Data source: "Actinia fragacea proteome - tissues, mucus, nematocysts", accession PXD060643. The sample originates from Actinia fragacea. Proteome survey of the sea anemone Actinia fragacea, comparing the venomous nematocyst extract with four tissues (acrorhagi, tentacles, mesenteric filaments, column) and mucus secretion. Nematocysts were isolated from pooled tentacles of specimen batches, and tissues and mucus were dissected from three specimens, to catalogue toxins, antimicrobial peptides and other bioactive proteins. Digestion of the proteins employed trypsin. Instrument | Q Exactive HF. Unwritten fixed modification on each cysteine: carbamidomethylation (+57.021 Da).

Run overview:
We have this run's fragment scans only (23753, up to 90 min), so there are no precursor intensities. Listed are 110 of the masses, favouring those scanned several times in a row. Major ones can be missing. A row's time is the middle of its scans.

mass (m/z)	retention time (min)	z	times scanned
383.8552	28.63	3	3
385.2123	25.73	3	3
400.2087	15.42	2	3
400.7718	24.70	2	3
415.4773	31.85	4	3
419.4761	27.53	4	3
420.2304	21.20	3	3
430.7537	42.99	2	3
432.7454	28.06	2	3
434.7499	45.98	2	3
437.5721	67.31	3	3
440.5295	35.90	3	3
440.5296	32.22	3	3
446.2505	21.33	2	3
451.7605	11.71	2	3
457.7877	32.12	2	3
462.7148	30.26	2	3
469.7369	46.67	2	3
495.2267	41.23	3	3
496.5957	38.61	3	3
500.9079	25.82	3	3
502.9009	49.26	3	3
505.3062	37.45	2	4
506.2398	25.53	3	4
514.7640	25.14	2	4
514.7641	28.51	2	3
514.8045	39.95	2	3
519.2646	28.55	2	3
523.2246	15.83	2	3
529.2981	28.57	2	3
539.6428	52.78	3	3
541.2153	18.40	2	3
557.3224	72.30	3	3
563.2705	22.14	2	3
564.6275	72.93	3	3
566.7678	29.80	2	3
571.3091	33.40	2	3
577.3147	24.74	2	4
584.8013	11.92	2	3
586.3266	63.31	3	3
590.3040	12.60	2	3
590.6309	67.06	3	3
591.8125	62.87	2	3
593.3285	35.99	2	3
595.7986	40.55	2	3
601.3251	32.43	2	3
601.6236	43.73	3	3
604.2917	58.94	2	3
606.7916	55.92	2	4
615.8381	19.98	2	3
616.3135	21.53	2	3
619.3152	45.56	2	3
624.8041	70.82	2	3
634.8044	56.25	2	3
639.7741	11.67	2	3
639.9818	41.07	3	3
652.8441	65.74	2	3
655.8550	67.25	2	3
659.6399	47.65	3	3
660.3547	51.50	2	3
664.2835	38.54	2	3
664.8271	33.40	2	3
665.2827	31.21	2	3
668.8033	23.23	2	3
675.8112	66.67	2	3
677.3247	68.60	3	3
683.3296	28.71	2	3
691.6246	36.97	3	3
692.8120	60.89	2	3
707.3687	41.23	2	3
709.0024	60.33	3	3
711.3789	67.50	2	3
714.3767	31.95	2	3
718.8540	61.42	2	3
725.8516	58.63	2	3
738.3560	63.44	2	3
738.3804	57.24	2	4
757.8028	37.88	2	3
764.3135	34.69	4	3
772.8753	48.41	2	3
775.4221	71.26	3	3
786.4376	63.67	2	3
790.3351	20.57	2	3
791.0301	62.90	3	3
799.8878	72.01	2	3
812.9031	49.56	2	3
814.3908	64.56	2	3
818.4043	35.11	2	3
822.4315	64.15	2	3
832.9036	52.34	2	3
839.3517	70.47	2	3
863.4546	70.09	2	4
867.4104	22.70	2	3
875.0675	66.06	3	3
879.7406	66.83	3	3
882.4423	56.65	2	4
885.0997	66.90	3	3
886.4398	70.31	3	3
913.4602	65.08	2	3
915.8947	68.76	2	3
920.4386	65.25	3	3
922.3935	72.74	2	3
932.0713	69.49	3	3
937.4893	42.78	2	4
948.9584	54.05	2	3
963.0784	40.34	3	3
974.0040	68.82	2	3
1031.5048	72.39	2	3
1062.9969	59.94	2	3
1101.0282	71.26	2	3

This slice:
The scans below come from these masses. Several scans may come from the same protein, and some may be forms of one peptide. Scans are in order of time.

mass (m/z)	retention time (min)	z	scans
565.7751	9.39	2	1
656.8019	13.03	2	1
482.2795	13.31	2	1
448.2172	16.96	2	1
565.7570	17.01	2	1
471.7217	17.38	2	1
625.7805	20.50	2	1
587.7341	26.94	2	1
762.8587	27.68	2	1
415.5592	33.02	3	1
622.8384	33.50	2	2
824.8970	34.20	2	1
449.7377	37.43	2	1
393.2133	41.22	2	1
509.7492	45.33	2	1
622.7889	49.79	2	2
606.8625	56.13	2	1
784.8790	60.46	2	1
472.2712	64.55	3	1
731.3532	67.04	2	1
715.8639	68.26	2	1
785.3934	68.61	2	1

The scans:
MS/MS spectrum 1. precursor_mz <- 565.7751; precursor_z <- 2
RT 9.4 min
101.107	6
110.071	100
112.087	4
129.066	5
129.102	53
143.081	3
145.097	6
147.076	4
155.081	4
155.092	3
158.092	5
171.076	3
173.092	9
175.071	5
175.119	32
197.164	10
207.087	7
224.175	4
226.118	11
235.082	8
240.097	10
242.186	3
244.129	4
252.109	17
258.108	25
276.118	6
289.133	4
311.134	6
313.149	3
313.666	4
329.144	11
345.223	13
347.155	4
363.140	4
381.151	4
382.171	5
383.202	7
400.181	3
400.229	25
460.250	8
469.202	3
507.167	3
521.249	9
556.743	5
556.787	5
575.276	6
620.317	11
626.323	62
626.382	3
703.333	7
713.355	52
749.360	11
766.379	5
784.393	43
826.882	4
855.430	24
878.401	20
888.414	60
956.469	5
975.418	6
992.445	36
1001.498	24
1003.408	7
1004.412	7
Ion assignments: 175.119 y1 +R | 400.229 y3 +PQ | 626.323 y5 +PE | 313.666 y5++ | 713.355 y6 +S | 784.393 y7 +A | 855.430 y8 +A | 956.469 y9 +T | 175.071 b2 +SS | 276.118 b3 +T | 347.155 b4 +A | 158.092 y1-NH3 | 383.202 y3-NH3 | 766.379 y7-H2O | 258.108 b3-H2O | 329.144 b4-H2O | 400.181 b5-H2O | 147.076 a2 | 226.118 internal-TAA-H2O | 244.129 internal-TAA | 112.087 immonium R-NH3
Top hit: SSTAASPEPQR, probability 0.99
Source protein: NADH dehydrogenase [ubiquinone] flavoprotein 1, mitochondrial (LOC116304682, A0A6P8ITQ9, Actinia tenebrosa)

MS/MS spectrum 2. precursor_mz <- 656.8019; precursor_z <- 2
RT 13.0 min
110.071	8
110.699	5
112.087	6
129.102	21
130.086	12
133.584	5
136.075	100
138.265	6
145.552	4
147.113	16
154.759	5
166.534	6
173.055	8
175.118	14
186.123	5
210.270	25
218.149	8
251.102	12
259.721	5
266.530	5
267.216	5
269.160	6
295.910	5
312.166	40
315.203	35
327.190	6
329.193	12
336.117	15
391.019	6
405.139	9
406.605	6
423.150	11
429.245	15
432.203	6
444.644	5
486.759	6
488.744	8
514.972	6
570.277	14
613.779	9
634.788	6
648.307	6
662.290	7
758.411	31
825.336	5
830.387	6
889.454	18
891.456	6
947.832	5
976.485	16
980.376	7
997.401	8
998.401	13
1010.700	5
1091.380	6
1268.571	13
Ion assignments: 147.113 y1 +K | 218.149 y2 +A | 315.203 y3 +P | 429.245 y4 +N | 173.055 b2 +GD | 336.117 b3 +Y | 423.150 b4 +S | 998.401 b9 | 129.102 y1-H2O | 130.086 y1-NH3 | 405.139 b4-H2O | 980.376 b9-H2O | 112.087 immonium R-NH3 | 136.075 immonium Y
Top hit: GDYSMSSRNPAK, probability 0.99
Source protein: Uncharacterized protein LOC116290550 (LOC116290550, A0A6P8HLB7, Actinia tenebrosa)

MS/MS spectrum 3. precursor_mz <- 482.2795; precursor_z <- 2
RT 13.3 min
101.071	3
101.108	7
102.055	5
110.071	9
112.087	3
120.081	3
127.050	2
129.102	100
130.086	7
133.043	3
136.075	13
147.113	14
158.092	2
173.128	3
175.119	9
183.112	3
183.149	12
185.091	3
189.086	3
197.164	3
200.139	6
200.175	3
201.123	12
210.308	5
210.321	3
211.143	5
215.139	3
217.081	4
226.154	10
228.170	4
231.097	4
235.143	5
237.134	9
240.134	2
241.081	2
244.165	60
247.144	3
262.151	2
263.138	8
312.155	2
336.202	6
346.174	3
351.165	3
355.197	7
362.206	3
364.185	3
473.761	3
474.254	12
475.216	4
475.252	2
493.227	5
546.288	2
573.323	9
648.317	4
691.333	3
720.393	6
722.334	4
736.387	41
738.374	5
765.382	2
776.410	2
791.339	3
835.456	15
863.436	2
Ion assignments: 147.113 y1 +K | 244.165 y2 +P | 474.254 y4 +TE | 573.323 y5 +V | 736.387 y6 +Y | 835.456 y7 +V | 228.170 b2 +KV | 720.393 b6 | 129.102 y1-H2O | 130.086 y1-NH3 | 226.154 y2-H2O | 355.197 y3-H2O | 211.143 b2-NH3 | 101.108 a1 | 200.175 a2 | 473.761 precursor-NH3++ | 173.128 internal-VT-CO | 183.112 internal-VT-H2O | 201.123 internal-VT | 231.097 internal-TE | 235.143 internal-VY-CO | 263.138 internal-VY | 346.174 internal-YVT-H2O | 362.206 internal-VYV | 364.185 internal-YVT | 493.227 internal-YVTE | 102.055 immonium E | 136.075 immonium Y
Top hit: KVYVTEPK, probability 0.99
Source protein: Staphylococcal nuclease domain-containing protein 1 (LOC116289914, A0A6P8HJE2, Actinia tenebrosa)

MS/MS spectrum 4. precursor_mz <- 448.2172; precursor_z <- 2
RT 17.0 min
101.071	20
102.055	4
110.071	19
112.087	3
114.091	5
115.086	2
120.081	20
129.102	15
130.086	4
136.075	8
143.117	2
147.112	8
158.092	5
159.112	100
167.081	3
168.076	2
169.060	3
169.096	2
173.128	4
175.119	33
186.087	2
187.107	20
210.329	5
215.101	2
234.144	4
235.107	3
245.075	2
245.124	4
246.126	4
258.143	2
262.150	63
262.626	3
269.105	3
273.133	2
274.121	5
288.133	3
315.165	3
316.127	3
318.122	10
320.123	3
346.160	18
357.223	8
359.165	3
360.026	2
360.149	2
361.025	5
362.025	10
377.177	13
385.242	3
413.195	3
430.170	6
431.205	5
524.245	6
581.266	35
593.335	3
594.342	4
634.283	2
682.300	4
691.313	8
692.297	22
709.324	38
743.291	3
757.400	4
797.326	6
Ion assignments: 175.119 y1 +R | 262.150 y2 +S | 377.177 y3 +D | 524.245 y4 +F | 262.626 y4++ | 581.266 y5 +G | 709.324 y6 +Q | 187.107 b2 +SV | 315.165 b3 +Q | 634.283 b6 +GFD | 158.092 y1-NH3 | 245.124 y2-NH3 | 359.165 y3-H2O | 360.149 y3-NH3 | 691.313 y6-H2O | 692.297 y6-NH3 | 346.160 y6-H2O++ | 169.096 b2-H2O | 159.112 a2 | 186.087 internal-QG | 320.123 internal-GFD | 101.071 immonium Q | 112.087 immonium R-NH3 | 120.081 immonium F
Top hit: SVQGFDSR, probability 0.99
Source protein: Uncharacterized protein LOC116294264 (LOC116294264, A0A6P8HMU0, Actinia tenebrosa)

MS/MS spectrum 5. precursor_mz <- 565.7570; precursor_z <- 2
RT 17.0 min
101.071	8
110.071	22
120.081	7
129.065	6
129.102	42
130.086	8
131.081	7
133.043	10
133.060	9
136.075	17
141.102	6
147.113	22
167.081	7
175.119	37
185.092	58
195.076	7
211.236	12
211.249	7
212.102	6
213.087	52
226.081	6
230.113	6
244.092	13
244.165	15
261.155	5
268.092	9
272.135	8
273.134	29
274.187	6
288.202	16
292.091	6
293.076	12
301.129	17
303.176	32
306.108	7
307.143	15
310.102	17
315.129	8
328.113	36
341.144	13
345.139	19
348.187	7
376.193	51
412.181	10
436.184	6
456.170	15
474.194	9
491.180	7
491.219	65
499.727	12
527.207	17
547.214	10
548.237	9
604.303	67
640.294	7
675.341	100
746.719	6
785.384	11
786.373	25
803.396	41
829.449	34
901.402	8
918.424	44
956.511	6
Ion assignments: 175.119 y1 +R | 376.193 y3 +SN | 491.219 y4 +D | 604.303 y5 +I | 675.341 y6 +A | 803.396 y7 +Q | 918.424 y8 +D | 213.087 b2 +DP | 328.113 b3 +D | 456.170 b4 +Q | 527.207 b5 +A | 640.294 b6 +I | 272.135 y2-NH3 | 474.194 y4-NH3 | 785.384 y7-H2O | 786.373 y7-NH3 | 901.402 y8-NH3 | 499.727 y9-NH3++ | 195.076 b2-H2O | 310.102 b3-H2O | 185.092 a2 | 244.092 internal-DQ | 315.129 internal-DQA | 341.144 internal-PDQ | 412.181 internal-PDQA | 101.071 immonium Q
Top hit: DPDQAIDSNR, probability 0.99
Source protein: Staphylococcal nuclease domain-containing protein 1 (LOC116289914, A0A6P8HJE2, Actinia tenebrosa)

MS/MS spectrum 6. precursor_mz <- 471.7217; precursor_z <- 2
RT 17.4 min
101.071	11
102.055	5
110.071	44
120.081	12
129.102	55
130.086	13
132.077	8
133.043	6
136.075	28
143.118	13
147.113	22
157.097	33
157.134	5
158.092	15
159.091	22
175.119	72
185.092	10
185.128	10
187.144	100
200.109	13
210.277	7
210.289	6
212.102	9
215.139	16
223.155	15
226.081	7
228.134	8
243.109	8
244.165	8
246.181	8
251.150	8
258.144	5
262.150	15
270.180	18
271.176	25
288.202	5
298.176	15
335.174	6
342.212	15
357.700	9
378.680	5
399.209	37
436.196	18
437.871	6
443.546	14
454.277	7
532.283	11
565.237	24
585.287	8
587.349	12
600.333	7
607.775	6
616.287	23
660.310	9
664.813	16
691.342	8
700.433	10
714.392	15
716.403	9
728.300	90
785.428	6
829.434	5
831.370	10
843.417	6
Ion assignments: 175.119 y1 +R | 436.196 y3 +TC | 565.237 y4 +E | 728.300 y5 +Y | 215.139 b2 +TL | 158.092 y1-NH3 | 187.144 a2 | 102.055 immonium E | 133.043 immonium C(cam) | 136.075 immonium Y
Top hit: TLYETCR, probability 0.95
Source protein: Integrin alpha-6-like isoform X1 (LOC116297962, A0A6P8IBG7, Actinia tenebrosa)

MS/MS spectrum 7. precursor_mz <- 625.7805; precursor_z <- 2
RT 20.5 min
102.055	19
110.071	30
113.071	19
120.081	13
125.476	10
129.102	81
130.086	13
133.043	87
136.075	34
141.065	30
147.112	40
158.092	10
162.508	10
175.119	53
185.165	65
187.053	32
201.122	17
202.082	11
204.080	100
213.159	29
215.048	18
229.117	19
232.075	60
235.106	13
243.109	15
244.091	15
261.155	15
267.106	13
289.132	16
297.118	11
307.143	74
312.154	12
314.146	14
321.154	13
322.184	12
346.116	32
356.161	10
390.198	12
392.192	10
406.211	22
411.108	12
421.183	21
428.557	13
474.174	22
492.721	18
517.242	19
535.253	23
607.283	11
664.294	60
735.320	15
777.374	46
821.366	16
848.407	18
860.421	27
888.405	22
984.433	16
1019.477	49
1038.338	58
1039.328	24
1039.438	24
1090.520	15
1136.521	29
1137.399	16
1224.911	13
Ion assignments: 147.112 y1 +K | 307.143 y2 +C | 406.211 y3 +V | 535.253 y4 +E | 664.294 y5 +E | 777.374 y6 +I | 1019.477 y8 +NQ | 1090.520 y9 +A | 232.075 b2 +CA | 346.116 b3 +N | 474.174 b4 +Q | 129.102 y1-H2O | 130.086 y1-NH3 | 289.132 y2-H2O | 517.242 y4-H2O | 888.405 y7-NH3 | 133.043 a1 | 204.080 a2 | 201.122 internal-EV-CO | 229.117 internal-EV | 243.109 internal-NQ | 314.146 internal-ANQ | 102.055 immonium E
Top hit: CANQIEEVCK, probability 0.99
Source protein: Uncharacterized protein LOC116306015 (LOC116306015, A0A6P8J189, Actinia tenebrosa)

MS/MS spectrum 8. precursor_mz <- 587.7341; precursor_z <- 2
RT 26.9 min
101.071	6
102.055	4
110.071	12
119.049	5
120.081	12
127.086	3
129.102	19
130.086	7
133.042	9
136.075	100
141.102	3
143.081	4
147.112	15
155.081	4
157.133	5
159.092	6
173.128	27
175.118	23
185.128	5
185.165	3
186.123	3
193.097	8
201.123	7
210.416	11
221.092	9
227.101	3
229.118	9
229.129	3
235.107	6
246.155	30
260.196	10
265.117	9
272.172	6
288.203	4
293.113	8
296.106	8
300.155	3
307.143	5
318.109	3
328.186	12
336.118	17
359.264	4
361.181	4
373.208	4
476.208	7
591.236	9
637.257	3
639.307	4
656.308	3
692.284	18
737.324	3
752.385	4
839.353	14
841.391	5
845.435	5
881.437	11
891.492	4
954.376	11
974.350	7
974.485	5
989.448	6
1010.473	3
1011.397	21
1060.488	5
Ion assignments: 175.118 y1 +R | 246.155 y2 +A | 361.181 y3 +D | 476.208 y4 +D | 591.236 y5 +D | 692.284 y6 +T | 839.353 y7 +F | 954.376 y8 +D | 1011.397 y9 +G | 221.092 b2 +YG | 336.118 b3 +D | 229.129 y2-NH3 | 318.109 b3-H2O | 193.097 a2 | 120.081 immonium F | 136.075 immonium Y
Top hit: YGDFTDDDAR, probability 0.99
Source protein: Staphylococcal nuclease domain-containing protein 1 (LOC116289914, A0A6P8HJE2, Actinia tenebrosa)

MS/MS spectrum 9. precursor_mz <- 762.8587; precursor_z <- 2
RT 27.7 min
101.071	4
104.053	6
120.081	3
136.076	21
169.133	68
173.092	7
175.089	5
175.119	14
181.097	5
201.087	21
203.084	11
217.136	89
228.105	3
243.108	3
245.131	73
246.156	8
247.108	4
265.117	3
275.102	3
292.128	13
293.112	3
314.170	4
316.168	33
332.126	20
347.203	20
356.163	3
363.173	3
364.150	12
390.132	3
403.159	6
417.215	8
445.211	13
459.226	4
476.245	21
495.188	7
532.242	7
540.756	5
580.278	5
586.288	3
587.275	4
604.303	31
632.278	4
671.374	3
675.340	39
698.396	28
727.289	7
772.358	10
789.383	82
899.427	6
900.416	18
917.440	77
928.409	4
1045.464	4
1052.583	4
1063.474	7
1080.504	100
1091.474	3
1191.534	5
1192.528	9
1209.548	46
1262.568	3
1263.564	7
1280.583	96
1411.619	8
Ion assignments: 175.119 y1 +R | 246.156 y2 +A | 347.203 y3 +T | 476.245 y4 +E | 604.303 y5 +Q | 675.340 y6 +A | 789.383 y7 +N | 917.440 y8 +Q | 459.226 y8++ | 1080.504 y9 +Y | 540.756 y9++ | 1209.548 y10 +E | 1280.583 y11 +A | 1411.619 y12 +M | 245.131 b2 +LM | 316.168 b3 +A | 445.211 b4 +E | 586.288 y5-H2O | 587.275 y5-NH3 | 772.358 y7-NH3 | 899.427 y8-H2O | 900.416 y8-NH3 | 1063.474 y9-NH3 | 532.242 y9-NH3++ | 1191.534 y10-H2O | 1192.528 y10-NH3 | 1262.568 y11-H2O | 1263.564 y11-NH3 | 632.278 y11-NH3++ | 217.136 a2 | 417.215 a4 | 173.092 internal-TA | 175.089 internal-MA-CO | 201.087 internal-AE | 203.084 internal-MA | 243.108 internal-QN | 265.117 internal-EY-CO | 275.102 internal-EY-H2O | 292.128 internal-YQ | 293.112 internal-EY | 332.126 internal-MAE | 364.150 internal-AEY | 495.188 internal-MAEY | 101.071 immonium Q | 104.053 immonium M | 136.076 immonium Y
Top hit: LMAEYQNAQETAR, probability 0.99
Source protein: Staphylococcal nuclease domain-containing protein 1 (LOC116289914, A0A6P8HJE2, Actinia tenebrosa)

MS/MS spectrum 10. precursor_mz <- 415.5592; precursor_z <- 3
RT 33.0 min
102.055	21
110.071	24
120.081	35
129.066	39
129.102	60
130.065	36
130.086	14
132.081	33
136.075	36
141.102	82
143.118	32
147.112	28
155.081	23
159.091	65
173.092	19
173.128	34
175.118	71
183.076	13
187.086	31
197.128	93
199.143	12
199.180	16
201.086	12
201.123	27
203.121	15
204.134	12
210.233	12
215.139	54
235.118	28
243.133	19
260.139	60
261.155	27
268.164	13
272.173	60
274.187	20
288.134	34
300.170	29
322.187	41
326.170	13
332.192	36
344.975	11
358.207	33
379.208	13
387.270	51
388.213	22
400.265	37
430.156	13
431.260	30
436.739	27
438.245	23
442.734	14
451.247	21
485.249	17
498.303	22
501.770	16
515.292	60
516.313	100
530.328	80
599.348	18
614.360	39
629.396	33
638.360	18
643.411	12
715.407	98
Ion assignments: 175.118 y1 +R | 272.173 y2 +P | 400.265 y3 +K | 515.292 y4 +D | 614.360 y5 +V | 715.407 y6 +T | 358.207 y6++ | 451.247 y7++ +W | 501.770 y8++ +T | 243.133 b2 +EI | 442.734 y7-NH3++ | 326.170 b3-H2O | 102.055 a1 | 215.139 a2 | 159.091 immonium W
Top hit: EITWTVDKPR, probability 0.99
Source protein: Staphylococcal nuclease domain-containing protein 1 (LOC116289914, A0A6P8HJE2, Actinia tenebrosa)

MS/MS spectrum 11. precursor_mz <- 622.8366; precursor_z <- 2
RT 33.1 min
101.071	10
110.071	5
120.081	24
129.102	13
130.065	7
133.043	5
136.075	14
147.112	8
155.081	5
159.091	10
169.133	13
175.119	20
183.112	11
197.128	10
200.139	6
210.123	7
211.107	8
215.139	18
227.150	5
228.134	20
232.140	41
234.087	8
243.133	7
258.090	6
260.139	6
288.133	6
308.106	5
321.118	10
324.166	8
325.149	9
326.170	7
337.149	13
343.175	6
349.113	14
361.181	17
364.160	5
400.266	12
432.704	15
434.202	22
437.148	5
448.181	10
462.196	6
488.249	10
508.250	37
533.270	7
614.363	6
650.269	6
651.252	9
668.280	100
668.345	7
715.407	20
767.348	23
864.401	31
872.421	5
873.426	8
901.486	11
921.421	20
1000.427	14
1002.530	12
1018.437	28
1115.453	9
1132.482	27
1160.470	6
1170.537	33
Same neutral mass as scan 10, in a different charge state and at about the same time. Recurring here: scan 10's b2, y1, y3, y5 and y6.
Ion assignments: 175.119 y1 +R | 400.266 y3 +KP | 614.363 y5 +VD | 715.407 y6 +T | 901.486 y7 +W | 1002.530 y8 +T | 243.133 b2 +EI | 326.170 b3-H2O | 215.139 a2 | 159.091 immonium W
Top hit: EITWTVDKPR, probability 0.90
Source protein: Staphylococcal nuclease domain-containing protein 1 (LOC116289914, A0A6P8HJE2, Actinia tenebrosa)

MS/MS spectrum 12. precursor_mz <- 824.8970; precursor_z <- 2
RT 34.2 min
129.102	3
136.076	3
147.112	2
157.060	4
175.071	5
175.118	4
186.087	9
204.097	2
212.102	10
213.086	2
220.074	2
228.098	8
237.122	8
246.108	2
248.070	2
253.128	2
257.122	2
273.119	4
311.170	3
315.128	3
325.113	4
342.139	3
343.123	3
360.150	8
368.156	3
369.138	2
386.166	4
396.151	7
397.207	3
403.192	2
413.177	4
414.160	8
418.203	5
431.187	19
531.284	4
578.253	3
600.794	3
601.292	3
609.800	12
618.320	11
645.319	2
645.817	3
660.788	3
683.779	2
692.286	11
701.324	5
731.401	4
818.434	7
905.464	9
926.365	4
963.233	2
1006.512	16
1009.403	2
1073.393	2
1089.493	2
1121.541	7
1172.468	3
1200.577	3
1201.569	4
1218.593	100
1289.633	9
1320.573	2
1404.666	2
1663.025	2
Ion assignments: 175.118 y1 +R | 418.203 y3 +NE | 531.284 y4 +L | 618.320 y5 +S | 731.401 y6 +L | 818.434 y7 +S | 905.464 y8 +S | 1006.512 y9 +T | 1121.541 y10 +D | 1218.593 y11 +P | 609.800 y11++ | 1289.633 y12 +A | 645.319 y12++ | 175.071 b2 +SS | 246.108 b3 +A | 360.150 b4 +N | 431.187 b5 +A | 601.292 y5-NH3 | 1200.577 y11-H2O | 1201.569 y11-NH3 | 600.794 y11-H2O++ | 157.060 b2-H2O | 228.098 b3-H2O | 342.139 b4-H2O | 343.123 b4-NH3 | 413.177 b5-H2O | 414.160 b5-NH3 | 403.192 a5 | 186.087 internal-AN | 213.086 internal-PD | 257.122 internal-ANA | 273.119 internal-SAN | 645.817 y12++ M+1
Top hit: SSANAPDTSSLSLNER, probability 0.90
Source protein: Uncharacterized protein LOC116306015 (LOC116306015, A0A6P8J189, Actinia tenebrosa)

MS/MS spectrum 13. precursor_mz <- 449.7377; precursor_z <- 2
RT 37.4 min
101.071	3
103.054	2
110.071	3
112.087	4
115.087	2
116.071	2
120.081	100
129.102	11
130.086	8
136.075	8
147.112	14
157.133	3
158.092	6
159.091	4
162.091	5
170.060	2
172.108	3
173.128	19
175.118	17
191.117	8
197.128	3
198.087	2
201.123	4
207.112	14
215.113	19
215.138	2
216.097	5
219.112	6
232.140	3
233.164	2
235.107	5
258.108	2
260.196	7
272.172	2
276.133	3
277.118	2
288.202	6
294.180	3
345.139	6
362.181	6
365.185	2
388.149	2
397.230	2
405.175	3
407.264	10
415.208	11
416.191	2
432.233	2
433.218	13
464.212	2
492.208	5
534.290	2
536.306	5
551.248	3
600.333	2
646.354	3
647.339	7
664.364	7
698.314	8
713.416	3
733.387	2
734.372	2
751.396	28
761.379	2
Ion assignments: 147.112 y1 +K | 260.196 y2 +L | 407.264 y3 +F | 536.306 y4 +E | 664.364 y5 +Q | 751.396 y6 +S | 235.107 b2 +FS | 492.208 b4 +QE | 129.102 y1-H2O | 130.086 y1-NH3 | 646.354 y5-H2O | 647.339 y5-NH3 | 733.387 y6-H2O | 734.372 y6-NH3 | 207.112 a2 | 464.212 a4 | 198.087 internal-SQ-H2O | 216.097 internal-SQ | 258.108 internal-QE | 277.118 internal-EF | 345.139 internal-SQE | 405.175 internal-QEF | 101.071 immonium Q | 120.081 immonium F
Top hit: FSQEFLK, probability 0.99
Source protein: Sorting nexin-30-like (LOC116300180, A0A6P8IBU1, Actinia tenebrosa)

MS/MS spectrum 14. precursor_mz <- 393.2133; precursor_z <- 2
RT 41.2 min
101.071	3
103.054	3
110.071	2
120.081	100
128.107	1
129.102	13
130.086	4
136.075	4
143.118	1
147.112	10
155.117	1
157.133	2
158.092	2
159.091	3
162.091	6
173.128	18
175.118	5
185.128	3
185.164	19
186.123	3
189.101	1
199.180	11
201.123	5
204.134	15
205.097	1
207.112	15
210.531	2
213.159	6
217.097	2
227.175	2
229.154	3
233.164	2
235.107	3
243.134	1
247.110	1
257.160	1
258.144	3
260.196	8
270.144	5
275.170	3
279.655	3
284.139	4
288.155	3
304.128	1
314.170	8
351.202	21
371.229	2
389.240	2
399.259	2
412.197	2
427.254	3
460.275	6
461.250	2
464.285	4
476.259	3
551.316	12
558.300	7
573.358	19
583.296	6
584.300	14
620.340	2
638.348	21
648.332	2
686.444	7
Ion assignments: 147.112 y1 +K | 204.134 y2 +G | 351.202 y3 +F | 464.285 y4 +L | 551.316 y5 +S | 638.348 y6 +S | 235.107 b2 +FS | 129.102 y1-H2O | 130.086 y1-NH3 | 186.123 y2-H2O | 620.340 y6-H2O | 217.097 b2-H2O | 304.128 b3-H2O | 207.112 a2 | 173.128 internal-SL-CO | 201.123 internal-SL | 205.097 internal-FG | 270.144 internal-SSL-H2O | 288.155 internal-SSL | 120.081 immonium F
Top hit: FSSLFGK, probability 0.99
Source protein: Sorting nexin-30-like (LOC116300180, A0A6P8IBU1, Actinia tenebrosa)

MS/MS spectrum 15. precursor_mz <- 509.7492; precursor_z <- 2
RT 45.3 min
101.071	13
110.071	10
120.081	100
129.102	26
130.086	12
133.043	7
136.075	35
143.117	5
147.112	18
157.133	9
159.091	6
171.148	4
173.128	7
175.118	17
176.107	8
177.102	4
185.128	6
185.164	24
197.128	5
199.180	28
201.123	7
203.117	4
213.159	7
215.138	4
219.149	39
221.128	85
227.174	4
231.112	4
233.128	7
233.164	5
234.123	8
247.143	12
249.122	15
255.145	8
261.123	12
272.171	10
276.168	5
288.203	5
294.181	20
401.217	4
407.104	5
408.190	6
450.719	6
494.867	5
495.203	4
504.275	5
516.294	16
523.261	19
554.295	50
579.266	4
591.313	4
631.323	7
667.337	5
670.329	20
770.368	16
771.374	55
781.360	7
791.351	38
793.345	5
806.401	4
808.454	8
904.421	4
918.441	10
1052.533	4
Ion assignments: 147.112 y1 +K | 294.181 y2 +F | 554.295 y4 +PY | 770.368 y6 +TD | 249.122 b2 +TF | 129.102 y1-H2O | 130.086 y1-NH3 | 276.168 y2-H2O | 231.112 b2-H2O | 221.128 a2 | 408.190 internal-PYF | 120.081 immonium F | 136.075 immonium Y
Top hit: TFTDPYFK, probability 0.98
Source protein: glutamate carboxypeptidase II (LOC116305801, A0A6P8IWW8, Actinia tenebrosa)

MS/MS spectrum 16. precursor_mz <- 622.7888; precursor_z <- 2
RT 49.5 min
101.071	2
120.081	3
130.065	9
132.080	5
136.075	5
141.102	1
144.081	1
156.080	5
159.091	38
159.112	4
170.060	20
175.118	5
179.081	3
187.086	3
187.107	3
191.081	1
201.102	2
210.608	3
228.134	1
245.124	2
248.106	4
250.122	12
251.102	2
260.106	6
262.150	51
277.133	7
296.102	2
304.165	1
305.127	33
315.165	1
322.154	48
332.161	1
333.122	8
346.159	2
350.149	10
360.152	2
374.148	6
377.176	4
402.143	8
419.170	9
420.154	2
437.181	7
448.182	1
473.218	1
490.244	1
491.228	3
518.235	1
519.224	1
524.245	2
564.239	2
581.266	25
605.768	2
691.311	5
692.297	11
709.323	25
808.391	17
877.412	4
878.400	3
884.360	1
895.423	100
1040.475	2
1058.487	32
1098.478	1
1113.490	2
Compared with scan 4, this peptide measures about 349.14 Da heavier. The peaks in common include that scan's y1, y2, y3, y4, y5 and y6.
Ion assignments: 175.118 y1 +R | 262.150 y2 +S | 377.176 y3 +D | 524.245 y4 +F | 581.266 y5 +G | 709.323 y6 +Q | 808.391 y7 +V | 895.423 y8 +S | 1058.487 y9 +Y | 350.149 b2 +WY | 437.181 b3 +S | 245.124 y2-NH3 | 360.152 y3-NH3 | 564.239 y5-NH3 | 691.311 y6-H2O | 692.297 y6-NH3 | 346.159 y6-H2O++ | 877.412 y8-H2O | 878.400 y8-NH3 | 1040.475 y9-H2O | 419.170 b3-H2O | 518.235 b4-H2O | 322.154 a2 | 159.112 internal-SV-CO | 187.107 internal-SV | 228.134 internal-VQ | 251.102 internal-YS | 315.165 internal-SVQ | 448.182 internal-QGFD | 101.071 immonium Q | 120.081 immonium F | 136.075 immonium Y | 159.091 immonium W
Top hit: WYSVQGFDSR, probability 0.99
Source protein: Uncharacterized protein LOC116294264 (LOC116294264, A0A6P8HMU0, Actinia tenebrosa)

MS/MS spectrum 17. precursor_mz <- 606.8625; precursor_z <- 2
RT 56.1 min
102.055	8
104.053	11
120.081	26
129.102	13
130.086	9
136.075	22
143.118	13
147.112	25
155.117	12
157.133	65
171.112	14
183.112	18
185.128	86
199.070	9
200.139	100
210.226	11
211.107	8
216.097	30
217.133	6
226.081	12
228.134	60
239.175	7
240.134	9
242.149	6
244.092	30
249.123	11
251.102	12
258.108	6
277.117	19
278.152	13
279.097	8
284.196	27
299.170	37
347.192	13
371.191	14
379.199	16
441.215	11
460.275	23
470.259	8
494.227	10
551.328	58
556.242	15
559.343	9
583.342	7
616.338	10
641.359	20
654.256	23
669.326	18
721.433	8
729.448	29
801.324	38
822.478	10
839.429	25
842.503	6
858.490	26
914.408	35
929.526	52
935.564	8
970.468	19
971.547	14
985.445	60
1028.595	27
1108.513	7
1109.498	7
Ion assignments: 147.112 y1 +K | 347.192 y3 +AE | 460.275 y4 +L | 559.343 y5 +V | 729.448 y7 +GL | 858.490 y8 +E | 929.526 y9 +A | 1028.595 y10 +V | 185.128 b2 +AL | 284.196 b3 +V | 129.102 y1-H2O | 130.086 y1-NH3 | 157.133 a2 | 258.108 internal-AEG | 371.191 internal-AEGL | 102.055 immonium E
Top hit: ALVAEGLVLAEK, probability 0.99
Source protein: Staphylococcal nuclease domain-containing protein 1 (LOC116289914, A0A6P8HJE2, Actinia tenebrosa)
Likely co-fragmented peptide: NLALFCDTMK, charge 2, m/z 606.79; its peaks: 228.134 b2 | 278.152 y2 | 299.170 b3 | 379.199 y3 | 494.227 y4 | 654.256 y5 | 801.324 y6 | 914.408 y7 | 985.445 y8

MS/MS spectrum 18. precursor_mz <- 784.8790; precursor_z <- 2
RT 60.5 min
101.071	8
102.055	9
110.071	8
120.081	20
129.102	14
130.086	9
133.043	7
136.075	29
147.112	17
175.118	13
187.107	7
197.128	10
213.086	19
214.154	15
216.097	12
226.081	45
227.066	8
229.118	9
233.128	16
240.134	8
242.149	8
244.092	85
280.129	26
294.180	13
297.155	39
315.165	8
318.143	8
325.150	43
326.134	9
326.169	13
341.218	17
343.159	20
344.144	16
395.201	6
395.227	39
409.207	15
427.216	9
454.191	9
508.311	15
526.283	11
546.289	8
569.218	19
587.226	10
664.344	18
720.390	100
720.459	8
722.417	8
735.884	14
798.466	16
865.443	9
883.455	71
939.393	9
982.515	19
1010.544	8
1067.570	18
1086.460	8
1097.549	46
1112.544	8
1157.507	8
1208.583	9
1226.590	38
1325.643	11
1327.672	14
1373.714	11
Ion assignments: 147.112 y1 +K | 294.180 y2 +F | 395.227 y3 +T | 508.311 y4 +I | 720.390 y6 +PD | 883.455 y7 +Y | 982.515 y8 +V | 1097.549 y9 +D | 1226.590 y10 +E | 244.092 b2 +EN | 343.159 b3 +V | 587.226 b5 +ED | 129.102 y1-H2O | 130.086 y1-NH3 | 865.443 y7-H2O | 1208.583 y10-H2O | 226.081 b2-H2O | 227.066 b2-NH3 | 325.150 b3-H2O | 326.134 b3-NH3 | 454.191 b4-H2O | 569.218 b5-H2O | 102.055 a1 | 216.097 a2 | 315.165 a3 | 213.086 internal-PD | 229.118 internal-VE | 344.144 internal-VED | 427.216 internal-PDIT | 120.081 immonium F | 136.075 immonium Y
Top hit: ENVEDVYPDITFK, probability 0.99
Source protein: Integrin alpha-6-like isoform X1 (LOC116297962, A0A6P8IBG7, Actinia tenebrosa)
Likely co-fragmented peptide: IPDSAFSASSMWDR, charge 2, m/z 785.35; its peaks: 175.118 y1 | 326.169 b3 | 939.393 y8 | 1086.460 y9 | 1157.507 y10

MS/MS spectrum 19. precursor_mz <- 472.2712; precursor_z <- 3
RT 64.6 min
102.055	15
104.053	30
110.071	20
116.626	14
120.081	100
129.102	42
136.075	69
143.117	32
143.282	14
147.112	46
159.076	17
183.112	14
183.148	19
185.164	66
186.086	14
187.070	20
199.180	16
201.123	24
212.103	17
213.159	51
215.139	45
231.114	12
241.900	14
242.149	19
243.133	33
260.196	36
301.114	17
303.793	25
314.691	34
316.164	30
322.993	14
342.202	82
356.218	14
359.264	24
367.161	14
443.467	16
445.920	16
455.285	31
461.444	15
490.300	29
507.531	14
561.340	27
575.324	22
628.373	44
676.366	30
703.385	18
Ion assignments: 147.112 y1 +K | 260.196 y2 +I | 359.264 y3 +V | 490.300 y4 +M | 561.340 y5 +A | 676.366 y6 +D | 213.159 b2 +VL | 342.202 b3 +E | 455.285 b4 +I | 129.102 y1-H2O | 185.164 a2 | 301.114 internal-NAD | 356.218 internal-LEI | 102.055 immonium E | 104.053 immonium M
Top hit: VLEIVNADAMVIK, probability 0.99
Source protein: Staphylococcal nuclease domain-containing protein 1 (LOC116289914, A0A6P8HJE2, Actinia tenebrosa)

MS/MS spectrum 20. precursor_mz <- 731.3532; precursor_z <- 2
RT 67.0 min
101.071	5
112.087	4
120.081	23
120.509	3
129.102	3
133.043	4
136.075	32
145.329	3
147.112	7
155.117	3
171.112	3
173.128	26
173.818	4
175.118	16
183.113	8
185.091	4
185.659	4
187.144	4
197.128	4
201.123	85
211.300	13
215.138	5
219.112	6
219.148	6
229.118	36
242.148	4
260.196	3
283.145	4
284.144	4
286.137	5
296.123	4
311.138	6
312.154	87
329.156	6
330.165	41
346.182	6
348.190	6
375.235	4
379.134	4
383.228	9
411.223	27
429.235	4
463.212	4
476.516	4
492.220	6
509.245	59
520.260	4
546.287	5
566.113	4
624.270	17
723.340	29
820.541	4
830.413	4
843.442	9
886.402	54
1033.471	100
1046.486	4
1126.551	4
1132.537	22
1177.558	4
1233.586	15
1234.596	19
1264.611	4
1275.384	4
Ion assignments: 175.118 y1 +R | 346.182 y3 +GN | 509.245 y4 +Y | 624.270 y5 +D | 723.340 y6 +V | 886.402 y7 +Y | 1033.471 y8 +F | 1132.537 y9 +V | 1233.586 y10 +T | 229.118 b2 +DI | 330.165 b3 +T | 429.235 b4 +V | 329.156 y3-NH3 | 492.220 y4-NH3 | 312.154 b3-H2O | 411.223 b4-H2O | 201.123 a2 | 187.144 internal-IT-CO | 197.128 internal-IT-H2O | 215.138 internal-IT | 283.145 internal-FY-CO | 311.138 internal-FY | 348.190 internal-TVF | 112.087 immonium R-NH3 | 120.081 immonium F | 136.075 immonium Y | 1234.596 y10 M+1
Top hit: DITVFYVDYGNR, probability 0.99
Source protein: Staphylococcal nuclease domain-containing protein 1 (LOC116289914, A0A6P8HJE2, Actinia tenebrosa)

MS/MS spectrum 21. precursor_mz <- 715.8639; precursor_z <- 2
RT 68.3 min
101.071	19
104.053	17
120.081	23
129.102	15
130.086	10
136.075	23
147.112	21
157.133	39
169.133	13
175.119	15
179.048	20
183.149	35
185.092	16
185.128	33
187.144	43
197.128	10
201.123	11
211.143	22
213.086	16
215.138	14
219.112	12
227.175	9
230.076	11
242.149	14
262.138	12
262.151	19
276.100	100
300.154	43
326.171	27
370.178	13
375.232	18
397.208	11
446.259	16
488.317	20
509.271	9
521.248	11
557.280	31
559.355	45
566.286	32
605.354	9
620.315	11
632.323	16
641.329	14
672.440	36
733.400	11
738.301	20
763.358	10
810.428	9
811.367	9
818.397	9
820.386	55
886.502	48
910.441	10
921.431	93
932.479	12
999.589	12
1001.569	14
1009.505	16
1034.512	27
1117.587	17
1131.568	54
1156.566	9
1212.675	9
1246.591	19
Ion assignments: 147.112 y1 +K | 262.138 y2 +D | 446.259 y4 +AL | 632.323 y6 +AD | 763.358 y7 +M | 820.386 y8 +G | 921.431 y9 +T | 1034.512 y10 +L | 1131.568 y11 +P | 566.286 y11++ | 1246.591 y12 +D | 185.128 b2 +LA | 300.154 b3 +D | 397.208 b4 +P | 129.102 y1-H2O | 130.086 y1-NH3 | 557.280 y11-H2O++ | 157.133 a2 | 326.171 internal-DPL | 104.053 immonium M
Top hit: LADPLTGMADALDK, probability 0.99
Source protein: Sorting nexin-30-like (LOC116300180, A0A6P8IBU1, Actinia tenebrosa)

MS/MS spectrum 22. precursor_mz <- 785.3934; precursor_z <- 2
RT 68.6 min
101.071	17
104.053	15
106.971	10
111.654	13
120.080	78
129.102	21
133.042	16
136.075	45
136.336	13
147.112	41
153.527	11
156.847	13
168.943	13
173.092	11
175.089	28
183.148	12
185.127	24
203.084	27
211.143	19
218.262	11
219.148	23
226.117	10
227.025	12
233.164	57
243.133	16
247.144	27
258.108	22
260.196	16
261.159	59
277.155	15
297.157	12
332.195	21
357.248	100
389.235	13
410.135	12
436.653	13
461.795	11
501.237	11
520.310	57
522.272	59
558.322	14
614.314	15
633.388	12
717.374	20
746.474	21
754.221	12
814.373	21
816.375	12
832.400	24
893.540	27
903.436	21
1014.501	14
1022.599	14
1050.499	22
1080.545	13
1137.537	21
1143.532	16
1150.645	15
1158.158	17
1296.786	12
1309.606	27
Ion assignments: 147.112 y1 +K | 389.235 y3 +LE | 717.374 y7 | 832.400 y8 +D | 903.436 y9 +A | 1050.499 y10 +F | 1137.537 y11 +S | 261.159 b2 +IF | 332.195 b3 +A | 129.102 y1-H2O | 233.164 a2 | 258.108 internal-ADA | 120.080 immonium F
Top hit: IFATSFADAAADLEK, probability 0.99
Source protein: Peroxin-19 (LOC116295306, A0A6P8HUJ7, Actinia tenebrosa)

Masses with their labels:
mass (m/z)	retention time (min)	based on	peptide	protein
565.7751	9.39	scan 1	SSTAASPEPQR	NADH dehydrogenase [ubiquinone] flavoprotein 1, mitochondrial (A0A6P8ITQ9)
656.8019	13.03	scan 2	GDYSMSSRNPAK	Uncharacterized protein LOC116290550 (A0A6P8HLB7)
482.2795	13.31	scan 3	KVYVTEPK	Staphylococcal nuclease domain-containing protein 1 (A0A6P8HJE2)
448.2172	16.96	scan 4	SVQGFDSR	Uncharacterized protein LOC116294264 (A0A6P8HMU0)
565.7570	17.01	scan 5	DPDQAIDSNR	Staphylococcal nuclease domain-containing protein 1 (A0A6P8HJE2)
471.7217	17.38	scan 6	TLYETCR	Integrin alpha-6-like isoform X1 (A0A6P8IBG7)
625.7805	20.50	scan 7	CANQIEEVCK	Uncharacterized protein LOC116306015 (A0A6P8J189)
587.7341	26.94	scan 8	YGDFTDDDAR	Staphylococcal nuclease domain-containing protein 1 (A0A6P8HJE2)
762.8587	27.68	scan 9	LMAEYQNAQETAR	Staphylococcal nuclease domain-containing protein 1 (A0A6P8HJE2)
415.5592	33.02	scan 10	EITWTVDKPR	Staphylococcal nuclease domain-containing protein 1 (A0A6P8HJE2)
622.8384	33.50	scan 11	EITWTVDKPR	Staphylococcal nuclease domain-containing protein 1 (A0A6P8HJE2)
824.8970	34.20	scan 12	SSANAPDTSSLSLNER	Uncharacterized protein LOC116306015 (A0A6P8J189)
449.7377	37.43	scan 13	FSQEFLK	Sorting nexin-30-like (A0A6P8IBU1)
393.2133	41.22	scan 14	FSSLFGK	Sorting nexin-30-like (A0A6P8IBU1)
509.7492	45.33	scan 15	TFTDPYFK	glutamate carboxypeptidase II (A0A6P8IWW8)
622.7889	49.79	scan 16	WYSVQGFDSR	Uncharacterized protein LOC116294264 (A0A6P8HMU0)
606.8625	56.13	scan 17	ALVAEGLVLAEK	Staphylococcal nuclease domain-containing protein 1 (A0A6P8HJE2)
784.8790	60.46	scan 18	ENVEDVYPDITFK	Integrin alpha-6-like isoform X1 (A0A6P8IBG7)
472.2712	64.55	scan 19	VLEIVNADAMVIK	Staphylococcal nuclease domain-containing protein 1 (A0A6P8HJE2)
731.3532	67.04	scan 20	DITVFYVDYGNR	Staphylococcal nuclease domain-containing protein 1 (A0A6P8HJE2)
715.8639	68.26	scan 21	LADPLTGMADALDK	Sorting nexin-30-like (A0A6P8IBU1)
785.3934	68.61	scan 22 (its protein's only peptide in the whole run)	IFATSFADAAADLEK	Peroxin-19 (A0A6P8HUJ7) (rests on one peptide)

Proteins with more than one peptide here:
- Scans 3, 5, 8, 9, 10, 11, 17, 19 and 20: 8 peptides of Staphylococcal nuclease domain-containing protein 1 (LOC116289914, A0A6P8HJE2, Actinia tenebrosa). These scans cover residues 166-175, 335-347, 672-679, 745-756, 791-800, 837-848, 857-869 and 878-887 of its 894 residues.
- Scans 4 and 16: 2 peptides of Uncharacterized protein LOC116294264 (LOC116294264, A0A6P8HMU0, Actinia tenebrosa). These scans cover residues 136-145 of its 196 residues.
- Scans 6 and 18: 2 peptides of Integrin alpha-6-like isoform X1 (LOC116297962, A0A6P8IBG7, Actinia tenebrosa). These scans cover residues 183-189 and 602-614 of its 1100 residues.
- Scans 7 and 12: 2 peptides of Uncharacterized protein LOC116306015 (LOC116306015, A0A6P8J189, Actinia tenebrosa). These scans cover residues 8-23 and 263-272 of its 447 residues.
- Scans 13, 14 and 21: 3 peptides of Sorting nexin-30-like (LOC116300180, A0A6P8IBU1, Actinia tenebrosa). These scans cover residues 151-157, 279-292 and 364-370 of its 468 residues.